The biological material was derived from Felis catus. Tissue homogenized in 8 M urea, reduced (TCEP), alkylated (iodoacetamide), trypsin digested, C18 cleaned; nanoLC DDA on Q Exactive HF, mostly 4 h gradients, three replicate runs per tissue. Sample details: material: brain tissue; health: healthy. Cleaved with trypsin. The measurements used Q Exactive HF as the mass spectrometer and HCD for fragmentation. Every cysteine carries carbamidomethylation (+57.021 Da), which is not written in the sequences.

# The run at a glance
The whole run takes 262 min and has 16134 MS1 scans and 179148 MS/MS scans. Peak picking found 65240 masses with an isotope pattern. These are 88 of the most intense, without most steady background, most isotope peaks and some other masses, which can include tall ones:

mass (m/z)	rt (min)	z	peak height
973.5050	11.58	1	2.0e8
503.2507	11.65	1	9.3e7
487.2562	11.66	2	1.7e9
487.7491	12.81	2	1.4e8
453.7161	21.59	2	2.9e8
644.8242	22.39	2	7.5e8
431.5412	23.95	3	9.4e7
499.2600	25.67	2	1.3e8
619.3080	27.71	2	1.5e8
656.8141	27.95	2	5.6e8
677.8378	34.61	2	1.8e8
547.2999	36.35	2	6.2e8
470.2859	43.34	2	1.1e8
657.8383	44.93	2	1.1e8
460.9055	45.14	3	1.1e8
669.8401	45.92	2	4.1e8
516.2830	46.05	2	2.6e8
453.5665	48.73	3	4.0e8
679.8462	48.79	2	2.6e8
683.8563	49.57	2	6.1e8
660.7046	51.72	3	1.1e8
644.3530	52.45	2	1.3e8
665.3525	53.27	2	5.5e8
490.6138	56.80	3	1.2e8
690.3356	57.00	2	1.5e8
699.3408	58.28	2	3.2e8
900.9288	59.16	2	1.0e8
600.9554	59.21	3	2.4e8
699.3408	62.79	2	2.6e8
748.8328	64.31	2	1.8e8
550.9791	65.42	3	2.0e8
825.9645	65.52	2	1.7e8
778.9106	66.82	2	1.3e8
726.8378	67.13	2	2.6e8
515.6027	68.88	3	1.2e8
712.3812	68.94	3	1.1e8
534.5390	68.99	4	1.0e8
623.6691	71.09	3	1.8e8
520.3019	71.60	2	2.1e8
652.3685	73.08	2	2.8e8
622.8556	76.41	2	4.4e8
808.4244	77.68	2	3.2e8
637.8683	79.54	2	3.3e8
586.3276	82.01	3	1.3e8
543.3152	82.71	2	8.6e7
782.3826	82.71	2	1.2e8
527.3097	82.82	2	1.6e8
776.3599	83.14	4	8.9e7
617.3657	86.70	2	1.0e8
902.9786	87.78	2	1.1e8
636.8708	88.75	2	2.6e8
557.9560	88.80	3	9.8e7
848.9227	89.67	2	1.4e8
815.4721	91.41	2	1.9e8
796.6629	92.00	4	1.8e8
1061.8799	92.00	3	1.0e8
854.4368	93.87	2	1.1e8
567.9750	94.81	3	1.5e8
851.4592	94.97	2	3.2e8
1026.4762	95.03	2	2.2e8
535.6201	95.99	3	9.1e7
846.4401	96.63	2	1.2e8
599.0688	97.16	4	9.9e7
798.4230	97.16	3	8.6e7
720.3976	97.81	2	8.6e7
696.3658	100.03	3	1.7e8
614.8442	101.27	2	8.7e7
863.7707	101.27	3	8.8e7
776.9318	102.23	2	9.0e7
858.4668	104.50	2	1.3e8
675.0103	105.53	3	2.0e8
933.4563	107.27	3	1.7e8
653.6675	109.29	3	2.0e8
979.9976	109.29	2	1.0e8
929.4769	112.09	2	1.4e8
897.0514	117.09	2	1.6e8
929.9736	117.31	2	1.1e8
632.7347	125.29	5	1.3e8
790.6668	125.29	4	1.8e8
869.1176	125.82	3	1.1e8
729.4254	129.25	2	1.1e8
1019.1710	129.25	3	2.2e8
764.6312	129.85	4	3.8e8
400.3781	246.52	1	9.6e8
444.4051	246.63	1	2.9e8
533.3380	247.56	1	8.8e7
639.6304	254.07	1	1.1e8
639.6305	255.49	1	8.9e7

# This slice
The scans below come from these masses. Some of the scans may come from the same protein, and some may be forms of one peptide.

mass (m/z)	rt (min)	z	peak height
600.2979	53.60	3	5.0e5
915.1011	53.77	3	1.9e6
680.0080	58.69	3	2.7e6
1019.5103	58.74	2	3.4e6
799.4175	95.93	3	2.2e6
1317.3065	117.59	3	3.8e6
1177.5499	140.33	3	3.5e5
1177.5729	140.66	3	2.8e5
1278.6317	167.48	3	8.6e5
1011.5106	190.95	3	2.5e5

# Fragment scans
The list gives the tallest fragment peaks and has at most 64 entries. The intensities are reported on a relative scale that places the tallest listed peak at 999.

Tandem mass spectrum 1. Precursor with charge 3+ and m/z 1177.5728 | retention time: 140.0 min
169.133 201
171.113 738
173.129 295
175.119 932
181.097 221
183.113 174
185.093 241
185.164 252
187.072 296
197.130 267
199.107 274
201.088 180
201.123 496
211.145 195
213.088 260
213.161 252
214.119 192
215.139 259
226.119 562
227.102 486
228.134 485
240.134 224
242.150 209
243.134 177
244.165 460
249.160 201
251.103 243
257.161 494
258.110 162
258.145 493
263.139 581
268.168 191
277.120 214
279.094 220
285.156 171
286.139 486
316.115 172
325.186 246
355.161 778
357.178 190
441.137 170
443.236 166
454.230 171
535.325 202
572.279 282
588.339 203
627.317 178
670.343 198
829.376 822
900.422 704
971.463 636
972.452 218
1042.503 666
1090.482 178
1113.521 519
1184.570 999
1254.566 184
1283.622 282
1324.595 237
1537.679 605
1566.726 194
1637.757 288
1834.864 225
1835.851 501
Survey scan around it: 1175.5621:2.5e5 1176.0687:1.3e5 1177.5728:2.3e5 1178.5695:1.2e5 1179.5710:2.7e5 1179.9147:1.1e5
Sequence: DYLGDFIEHYAQLGPSSPEQVAAAAAGAEEGGGPR
Conf.: high, 90%
Peak assignments: 175.119 [y1]; 443.236 [y5]; 572.279 [y6]; 829.376 [y9]; 900.422 [y10]; 971.463 [y11]; 1042.503 [y12]; 1113.521 [y13]; 1184.570 [y14]; 1283.622 [y15]; 1637.757 [y18]; 279.094 [b2]; 1090.482 [b9]; 1324.595 [b11]; 251.103 [a2]; 214.119 [AAA internal]; 242.150 [VAA internal]; 258.110 [GAE internal]; 268.168 [LGP internal]; 285.156 [AAAA internal]; 286.139 [LGD internal]; 316.115 [EEG internal]; 355.161 [PEQ internal]; 357.178 [EQV internal]; 454.230 [PEQV internal]

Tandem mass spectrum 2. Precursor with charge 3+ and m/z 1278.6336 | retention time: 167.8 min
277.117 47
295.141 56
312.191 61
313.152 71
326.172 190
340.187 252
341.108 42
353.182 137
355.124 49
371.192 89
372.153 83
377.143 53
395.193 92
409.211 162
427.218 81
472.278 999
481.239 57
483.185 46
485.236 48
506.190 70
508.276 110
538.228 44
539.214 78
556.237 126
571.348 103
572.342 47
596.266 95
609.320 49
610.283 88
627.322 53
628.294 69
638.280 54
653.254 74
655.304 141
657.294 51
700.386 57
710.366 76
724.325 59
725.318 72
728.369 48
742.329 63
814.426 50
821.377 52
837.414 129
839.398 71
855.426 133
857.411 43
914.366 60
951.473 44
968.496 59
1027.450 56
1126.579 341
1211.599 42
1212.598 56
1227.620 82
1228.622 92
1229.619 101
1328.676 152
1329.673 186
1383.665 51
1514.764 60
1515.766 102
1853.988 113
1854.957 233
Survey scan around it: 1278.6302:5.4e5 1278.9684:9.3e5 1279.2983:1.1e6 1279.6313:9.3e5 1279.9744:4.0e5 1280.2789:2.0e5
Sequence: ELQQENIINFFEDNFVPEISVTTPSQNEVPEVK
Conf.: high, 90%
Peak assignments: 472.278 [y4]; 571.348 [y5]; 700.386 [y6]; 814.426 [y7]; 1126.579 [y10]; 1227.620 [y11]; 1328.676 [y12]; 1514.764 [y14]; 371.192 [b3]; 628.294 [b5]; 742.329 [b6]; 855.426 [b7]; 968.496 [b8]; 1229.619 [b10]; 353.182 [b3-H2O]; 481.239 [b4-H2O]; 610.283 [b5-H2O]; 724.325 [b6-H2O]; 725.318 [b6-NH3]; 837.414 [b7-H2O]; 951.473 [b8-NH3]; 1211.599 [b10-H2O]; 1212.598 [b10-NH3]; 277.117 [FE internal]; 295.141 [PSQ-H2O internal]; 313.152 [PSQ internal]; 326.172 [VPE internal]; 340.187 [PEI internal]; 372.153 [QEN internal]; 377.143 [DNF internal]; 427.218 [PEIS internal]; 485.236 [QENI internal]; 506.190 [FEDN internal]; 538.228 [NFFE internal]; 539.214 [FFED internal]; 556.237 [PSQNE internal]; 655.304 [PSQNEV internal]; 1228.622 [y11 M+1]; 1329.673 [y12 M+1]; 1515.766 [y14 M+1]

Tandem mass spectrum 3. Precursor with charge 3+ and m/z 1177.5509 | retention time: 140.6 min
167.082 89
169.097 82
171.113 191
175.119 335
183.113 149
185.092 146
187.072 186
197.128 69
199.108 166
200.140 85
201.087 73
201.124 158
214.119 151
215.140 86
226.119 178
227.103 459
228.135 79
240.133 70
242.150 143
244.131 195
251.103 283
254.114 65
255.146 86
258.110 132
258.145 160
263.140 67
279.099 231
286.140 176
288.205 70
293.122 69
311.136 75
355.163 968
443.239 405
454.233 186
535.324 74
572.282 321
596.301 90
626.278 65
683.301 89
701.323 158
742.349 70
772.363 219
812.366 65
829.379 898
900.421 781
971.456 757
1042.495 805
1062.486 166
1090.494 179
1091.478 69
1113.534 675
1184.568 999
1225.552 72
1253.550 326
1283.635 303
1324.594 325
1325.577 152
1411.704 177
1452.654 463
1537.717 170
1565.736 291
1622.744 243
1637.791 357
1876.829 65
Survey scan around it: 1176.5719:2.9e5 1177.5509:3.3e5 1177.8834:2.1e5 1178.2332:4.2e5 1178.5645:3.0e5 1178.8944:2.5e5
The same precursor as scan 1. Shared peaks include scan 1's y9, y10, y11, y12, y13, y14, y15 and y18.
Sequence: DYLGDFIEHYAQLGPSSPEQVAAAAAGAEEGGGPR
Conf.: very high, 99%
Peak assignments: 175.119 [y1]; 443.239 [y5]; 572.282 [y6]; 701.323 [y7]; 772.363 [y8]; 829.379 [y9]; 900.421 [y10]; 971.456 [y11]; 1042.495 [y12]; 1113.534 [y13]; 1184.568 [y14]; 1283.635 [y15]; 1411.704 [y16]; 1637.791 [y18]; 279.099 [b2]; 1090.494 [b9]; 1253.550 [b10]; 1324.594 [b11]; 1452.654 [b12]; 1565.736 [b13]; 1622.744 [b14]; 255.146 [y2-NH3]; 812.366 [y9-NH3]; 1876.829 [b17-NH3]; 251.103 [a2]; 1062.486 [a9]; 1225.552 [a10]; 167.082 [PS-H2O internal]; 171.113 [LG internal]; 185.092 [PS internal]; 187.072 [EG internal]; 199.108 [PE-CO internal]; 200.140 [QV-CO internal]; 201.087 [AE internal]; 214.119 [AAA internal]; 227.103 [PE internal]; 228.135 [QV internal]; 242.150 [QL internal]; 258.110 [EQ internal]; 286.140 [LGD internal]; 355.163 [PEQ internal]; 454.233 [PEQV internal]; 626.278 [PSSPEQ internal]

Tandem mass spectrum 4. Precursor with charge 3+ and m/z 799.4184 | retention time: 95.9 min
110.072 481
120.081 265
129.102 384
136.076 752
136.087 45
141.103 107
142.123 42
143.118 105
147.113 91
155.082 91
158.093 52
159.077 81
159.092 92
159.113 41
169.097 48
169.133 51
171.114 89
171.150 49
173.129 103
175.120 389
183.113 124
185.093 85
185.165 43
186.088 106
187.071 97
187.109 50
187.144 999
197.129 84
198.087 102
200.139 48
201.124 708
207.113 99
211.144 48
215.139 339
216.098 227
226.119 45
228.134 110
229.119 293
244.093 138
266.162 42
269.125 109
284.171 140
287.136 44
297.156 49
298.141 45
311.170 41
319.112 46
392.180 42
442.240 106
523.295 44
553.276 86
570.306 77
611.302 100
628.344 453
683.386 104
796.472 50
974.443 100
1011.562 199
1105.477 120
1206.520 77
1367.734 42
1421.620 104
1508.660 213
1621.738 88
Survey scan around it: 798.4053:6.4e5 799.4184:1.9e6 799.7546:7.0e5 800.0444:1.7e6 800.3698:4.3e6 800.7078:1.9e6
Sequence: TLTGGEGQVSVENISQLLQSAHK
Conf.: high, 90%
Peak assignments: 147.113 [y1]; 284.171 [y2]; 442.240 [y4]; 570.306 [y5]; 683.386 [y6]; 796.472 [y7]; 1011.562 [y9]; 1367.734 [y12]; 215.139 [b2]; 129.102 [y1-H2O]; 266.162 [y2-H2O]; 553.276 [y5-NH3]; 197.129 [b2-H2O]; 187.144 [a2]; 198.087 [TGG-H2O internal]; 216.098 [TGG internal]; 244.093 [GGE internal]; 269.125 [QSA-H2O internal]; 287.136 [QSA internal]; 110.072 [imm. H]

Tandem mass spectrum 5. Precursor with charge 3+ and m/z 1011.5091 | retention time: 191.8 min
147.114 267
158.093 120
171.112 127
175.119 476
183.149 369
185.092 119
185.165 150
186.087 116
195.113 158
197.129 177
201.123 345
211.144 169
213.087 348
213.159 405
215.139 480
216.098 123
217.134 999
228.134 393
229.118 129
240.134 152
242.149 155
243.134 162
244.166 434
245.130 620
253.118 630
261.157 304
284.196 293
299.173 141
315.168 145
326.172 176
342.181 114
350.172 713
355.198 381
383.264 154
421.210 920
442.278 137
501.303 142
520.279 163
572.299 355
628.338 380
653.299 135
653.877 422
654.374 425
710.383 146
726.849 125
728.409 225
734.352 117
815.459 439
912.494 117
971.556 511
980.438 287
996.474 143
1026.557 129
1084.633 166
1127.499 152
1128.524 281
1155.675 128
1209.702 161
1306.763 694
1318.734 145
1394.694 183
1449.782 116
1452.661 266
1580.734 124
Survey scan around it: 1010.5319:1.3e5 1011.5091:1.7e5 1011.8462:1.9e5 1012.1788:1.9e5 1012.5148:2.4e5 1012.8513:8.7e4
Sequence: FPPFSSAYTELETIMYALGVGASVKEPK
Conf.: high, 90%
Peak assignments: 147.114 [y1]; 244.166 [y2]; 501.303 [y4]; 815.459 [y8]; 971.556 [y10]; 1084.633 [y11]; 1155.675 [y12]; 1318.734 [y13]; 1449.782 [y14]; 1394.694 [y26(2+)]; 245.130 [b2]; 342.181 [b3]; 734.352 [b7]; 1127.499 [b10]; 355.198 [y3-H2O]; 242.149 [y4-H2O(2+)]; 980.438 [b9-H2O]; 1452.661 [b13-H2O]; 217.134 [a2]; 216.098 [GAS internal]; 228.134 [VGA internal]; 315.168 [VGAS internal]

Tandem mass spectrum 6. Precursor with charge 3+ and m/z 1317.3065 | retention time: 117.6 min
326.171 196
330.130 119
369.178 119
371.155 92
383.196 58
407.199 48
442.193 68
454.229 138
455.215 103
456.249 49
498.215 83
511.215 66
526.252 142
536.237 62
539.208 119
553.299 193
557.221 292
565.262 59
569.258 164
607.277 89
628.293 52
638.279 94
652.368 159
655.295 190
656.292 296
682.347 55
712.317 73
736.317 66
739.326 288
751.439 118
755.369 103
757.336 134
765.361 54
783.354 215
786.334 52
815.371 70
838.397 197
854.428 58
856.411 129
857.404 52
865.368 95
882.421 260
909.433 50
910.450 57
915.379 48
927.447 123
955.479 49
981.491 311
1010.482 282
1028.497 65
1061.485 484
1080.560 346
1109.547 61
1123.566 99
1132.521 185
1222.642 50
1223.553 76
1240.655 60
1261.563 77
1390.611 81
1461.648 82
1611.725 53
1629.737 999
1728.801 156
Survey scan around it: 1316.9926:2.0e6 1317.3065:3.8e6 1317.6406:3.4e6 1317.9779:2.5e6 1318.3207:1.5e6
Sequence: AEEPVEGAVVVPGTDADVTVATLVPAAEEAPVEEAEMEK via the M+1 peak
Conf.: very high, 99%
Peak assignments: 407.199 [y3]; 536.237 [y4]; 607.277 [y5]; 736.317 [y6]; 865.368 [y7]; 1061.485 [y9]; 1132.521 [y10]; 1261.563 [y11]; 1390.611 [y12]; 1461.648 [y13]; 1629.737 [y15]; 815.371 [y15(2+)]; 1728.801 [y16]; 330.130 [b3]; 526.252 [b5]; 655.295 [b6]; 712.317 [b7]; 783.354 [b8]; 882.421 [b9]; 981.491 [b10]; 1080.560 [b11]; 1611.725 [y15-H2O]; 854.428 [a9]; 326.171 [EPV internal]; 369.178 [PAAE internal]; 371.155 [PGTD internal]; 383.196 [PVEG internal]; 442.193 [PGTDA internal]; 454.229 [PVEGA internal]; 455.215 [EEPV internal]; 553.299 [PVEGAV internal]; 557.221 [PGTDAD internal]; 569.258 [PAAEEA internal]

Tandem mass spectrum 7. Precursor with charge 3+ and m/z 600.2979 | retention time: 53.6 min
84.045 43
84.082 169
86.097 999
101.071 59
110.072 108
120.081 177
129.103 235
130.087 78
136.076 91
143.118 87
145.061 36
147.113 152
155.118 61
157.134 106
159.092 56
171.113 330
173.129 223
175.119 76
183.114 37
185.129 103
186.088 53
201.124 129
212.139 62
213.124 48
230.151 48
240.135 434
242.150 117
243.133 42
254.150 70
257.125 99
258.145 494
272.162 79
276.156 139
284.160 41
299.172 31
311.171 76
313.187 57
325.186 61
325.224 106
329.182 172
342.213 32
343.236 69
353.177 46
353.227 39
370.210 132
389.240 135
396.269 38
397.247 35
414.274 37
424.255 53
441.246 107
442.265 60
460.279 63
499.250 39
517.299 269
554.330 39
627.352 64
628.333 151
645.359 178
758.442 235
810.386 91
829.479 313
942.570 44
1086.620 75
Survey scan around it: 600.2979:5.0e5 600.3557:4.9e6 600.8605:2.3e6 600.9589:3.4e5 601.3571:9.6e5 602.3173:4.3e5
Sequence: QQIINEEGTELFSYK
Conf.: low, 55%
Alternative assignments: anything else (low, 45%)
Peak assignments: 147.113 [y1]; 329.182 [y5(2+)]; 257.125 [b2]; 370.210 [b3]; 129.103 [y1-H2O]; 130.087 [y1-NH3]; 353.177 [b3-NH3]; 101.071 [a1]; 342.213 [a3]; 84.045 [imm. E-H2O]; 84.082 [imm. K-NH3]; 86.097 [imm. L/I]; 120.081 [imm. F]; 136.076 [imm. Y]

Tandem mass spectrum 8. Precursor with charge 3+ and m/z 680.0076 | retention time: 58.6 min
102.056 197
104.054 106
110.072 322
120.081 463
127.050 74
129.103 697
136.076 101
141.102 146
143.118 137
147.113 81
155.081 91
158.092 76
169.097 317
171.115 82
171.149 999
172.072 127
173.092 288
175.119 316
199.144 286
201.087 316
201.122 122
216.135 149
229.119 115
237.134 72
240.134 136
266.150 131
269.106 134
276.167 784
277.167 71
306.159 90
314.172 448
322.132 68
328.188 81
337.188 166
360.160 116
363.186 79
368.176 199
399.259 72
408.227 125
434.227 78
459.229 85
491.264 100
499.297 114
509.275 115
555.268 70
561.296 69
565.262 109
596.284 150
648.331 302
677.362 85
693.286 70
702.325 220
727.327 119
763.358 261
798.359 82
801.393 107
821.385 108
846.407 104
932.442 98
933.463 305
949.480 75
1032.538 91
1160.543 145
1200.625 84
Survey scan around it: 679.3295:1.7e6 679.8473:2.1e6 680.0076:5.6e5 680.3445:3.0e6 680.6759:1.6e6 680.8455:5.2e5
Sequence: AEEPPAAATPAVGLDSGLDTR
Conf.: high, 90%
Peak assignments: 175.119 [y1]; 276.167 [y2]; 561.296 [y5]; 648.331 [y6]; 763.358 [y7]; 933.463 [y9]; 1032.538 [y10]; 1200.625 [y12]; 201.087 [b2]; 158.092 [y1-NH3]; 173.092 [a2]; 240.134 [PAA internal]; 266.150 [PPA internal]; 337.188 [PPAA internal]; 408.227 [PPAAA internal]; 509.275 [PPAAAT internal]; 102.056 [imm. E]

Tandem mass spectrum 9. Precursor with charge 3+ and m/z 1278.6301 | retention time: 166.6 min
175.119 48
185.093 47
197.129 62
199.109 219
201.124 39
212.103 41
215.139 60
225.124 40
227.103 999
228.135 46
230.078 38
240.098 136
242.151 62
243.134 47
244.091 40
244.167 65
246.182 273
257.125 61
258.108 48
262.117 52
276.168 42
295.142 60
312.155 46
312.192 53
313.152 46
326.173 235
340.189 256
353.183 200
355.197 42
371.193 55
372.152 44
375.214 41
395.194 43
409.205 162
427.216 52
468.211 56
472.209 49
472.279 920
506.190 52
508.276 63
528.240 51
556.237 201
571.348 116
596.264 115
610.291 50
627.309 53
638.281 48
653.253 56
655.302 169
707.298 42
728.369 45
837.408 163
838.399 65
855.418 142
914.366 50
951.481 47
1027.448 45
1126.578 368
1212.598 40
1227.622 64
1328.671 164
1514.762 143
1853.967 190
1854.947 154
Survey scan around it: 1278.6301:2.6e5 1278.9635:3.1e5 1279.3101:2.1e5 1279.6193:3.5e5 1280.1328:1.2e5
The same precursor as scan 2. Recurring here: that scan's b3, b7, y4, y5, y10, y11, y12 and y14.
Sequence: ELQQENIINFFEDNFVPEISVTTPSQNEVPEVK
Conf.: high, 90%
Peak assignments: 246.182 [y2]; 472.279 [y4]; 571.348 [y5]; 1126.578 [y10]; 1227.622 [y11]; 1328.671 [y12]; 1514.762 [y14]; 1853.967 [y17]; 243.134 [b2]; 371.193 [b3]; 855.418 [b7]; 225.124 [b2-H2O]; 353.183 [b3-H2O]; 610.291 [b5-H2O]; 837.408 [b7-H2O]; 838.399 [b7-NH3]; 951.481 [b8-NH3]; 1212.598 [b10-NH3]; 215.139 [a2]; 185.093 [PS internal]; 197.129 [VP internal]; 199.109 [TP internal]; 201.124 [IS internal]; 227.103 [PE internal]; 228.135 [NI internal]; 230.078 [DN internal]; 240.098 [QE-H2O internal]; 242.151 [LQ internal]; 244.091 [EN internal]; 257.125 [QQ internal]; 258.108 [QE internal]; 262.117 [NF internal]; 295.142 [FF internal]; 313.152 [PSQ internal]; 326.173 [VPE internal]; 340.189 [PEI internal]; 372.152 [QEN internal]; 506.190 [FEDN internal]; 556.237 [PSQNE internal]; 655.302 [PSQNEV internal]

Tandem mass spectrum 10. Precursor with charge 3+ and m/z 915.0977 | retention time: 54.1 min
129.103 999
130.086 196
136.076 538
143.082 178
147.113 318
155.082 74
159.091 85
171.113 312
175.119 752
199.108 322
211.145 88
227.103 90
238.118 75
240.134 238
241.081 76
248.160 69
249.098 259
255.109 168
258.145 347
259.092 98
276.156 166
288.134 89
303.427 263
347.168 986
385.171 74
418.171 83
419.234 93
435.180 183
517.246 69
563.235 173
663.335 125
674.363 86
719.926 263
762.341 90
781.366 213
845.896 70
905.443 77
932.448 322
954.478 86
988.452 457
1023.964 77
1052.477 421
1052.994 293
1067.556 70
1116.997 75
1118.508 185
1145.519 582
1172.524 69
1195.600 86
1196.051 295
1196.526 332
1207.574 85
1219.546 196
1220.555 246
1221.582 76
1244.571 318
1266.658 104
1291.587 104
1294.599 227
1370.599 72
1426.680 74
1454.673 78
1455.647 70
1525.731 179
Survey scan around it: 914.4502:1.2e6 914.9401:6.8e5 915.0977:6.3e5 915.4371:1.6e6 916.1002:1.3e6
Sequence: AALPTGEGAGVEEARTDADTAQAVDGDR
Conf.: very high, 99%
Peak assignments: 175.119 [y1]; 347.168 [y3]; 932.448 [y9]; 1118.508 [y11]; 781.366 [y15(2+)]; 845.896 [y16(2+)]; 988.452 [y19(2+)]; 1023.964 [y20(2+)]; 1052.477 [y21(2+)]; 1116.997 [y22(2+)]; 1145.519 [y23(2+)]; 1196.051 [y24(2+)]; 1244.571 [y25(2+)]; 143.082 [b2]; 385.171 [PTGE internal]

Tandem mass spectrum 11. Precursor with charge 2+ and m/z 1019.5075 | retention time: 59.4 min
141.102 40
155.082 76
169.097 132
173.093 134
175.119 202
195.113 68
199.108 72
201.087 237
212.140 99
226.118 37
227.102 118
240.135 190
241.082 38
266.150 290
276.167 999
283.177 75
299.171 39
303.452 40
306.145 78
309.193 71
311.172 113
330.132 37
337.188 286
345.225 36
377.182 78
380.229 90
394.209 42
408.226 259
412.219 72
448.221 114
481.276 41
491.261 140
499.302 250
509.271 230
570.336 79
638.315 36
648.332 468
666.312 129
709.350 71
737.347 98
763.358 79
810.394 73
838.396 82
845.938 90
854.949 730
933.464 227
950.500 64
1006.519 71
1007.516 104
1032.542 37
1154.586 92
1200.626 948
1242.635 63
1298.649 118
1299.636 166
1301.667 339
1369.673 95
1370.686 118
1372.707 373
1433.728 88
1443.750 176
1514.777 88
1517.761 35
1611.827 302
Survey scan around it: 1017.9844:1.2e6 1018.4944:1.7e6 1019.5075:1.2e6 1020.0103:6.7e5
The same neutral mass as scan 8, in a different charge state. Shared peaks include that scan's b2, y1, y2, y6, y7, y9, y10 and y12.
Sequence: AEEPPAAATPAVGLDSGLDTR
Conf.: very high, 99%
Peak assignments: 175.119 [y1]; 276.167 [y2]; 648.332 [y6]; 763.358 [y7]; 933.464 [y9]; 1032.542 [y10]; 1200.626 [y12]; 1301.667 [y13]; 1372.707 [y14]; 1443.750 [y15]; 1514.777 [y16]; 1611.827 [y17]; 854.949 [y18(2+)]; 201.087 [b2]; 330.132 [b3]; 666.312 [b7]; 737.347 [b8]; 838.396 [b9]; 845.938 [y18-H2O(2+)]; 173.093 [a2]; 638.315 [a7]; 709.350 [a8]; 141.102 [PA-CO internal]; 169.097 [PA internal]; 195.113 [PP internal]; 199.108 [TP internal]; 227.102 [EP internal]; 240.135 [PAA internal]; 266.150 [PPA internal]; 311.172 [PAAA internal]; 337.188 [PPAA internal]; 408.226 [PPAAA internal]; 412.219 [PAAAT internal]; 509.271 [PPAAAT internal]
Apparently also in the isolation window: GNFGGSFAGSFGGAGGHAPGVAR/2 at m/z 1017.99, with 345.225 [y3]; 499.302 [y5]; 570.336 [y6]; 1006.519 [y12]

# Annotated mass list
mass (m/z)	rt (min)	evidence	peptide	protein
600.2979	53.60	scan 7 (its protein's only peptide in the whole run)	QQIINEEGTELFSYK (uncertain)	NDNF, if the peptide is right (rests on one peptide)
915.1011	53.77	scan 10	AALPTGEGAGVEEARTDADTAQAVDGDR	AMPH
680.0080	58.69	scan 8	AEEPPAAATPAVGLDSGLDTR	AMPH
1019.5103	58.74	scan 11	AEEPPAAATPAVGLDSGLDTR	AMPH
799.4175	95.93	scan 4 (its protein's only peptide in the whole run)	TLTGGEGQVSVENISQLLQSAHK	CIAPIN1 (rests on one peptide)
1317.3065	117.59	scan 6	AEEPVEGAVVVPGTDADVTVATLVPAAEEAPVEEAEMEK via the M+1 peak	AMPH
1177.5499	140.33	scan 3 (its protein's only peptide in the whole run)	DYLGDFIEHYAQLGPSSPEQVAAAAAGAEEGGGPR	PURB (rests on one peptide)
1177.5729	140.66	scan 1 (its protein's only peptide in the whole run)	DYLGDFIEHYAQLGPSSPEQVAAAAAGAEEGGGPR	PURB (rests on one peptide)
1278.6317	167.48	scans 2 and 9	ELQQENIINFFEDNFVPEISVTTPSQNEVPEVK	AMPH
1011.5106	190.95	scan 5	FPPFSSAYTELETIMYALGVGASVKEPK	HSD17B4

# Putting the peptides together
- Scans 2, 6, 8, 9, 10 and 11: 4 peptides of Amphiphysin (AMPH, A0ABI7X3D8). These scans cover residues 314-346 and 1013-1100 of its 1258 residues.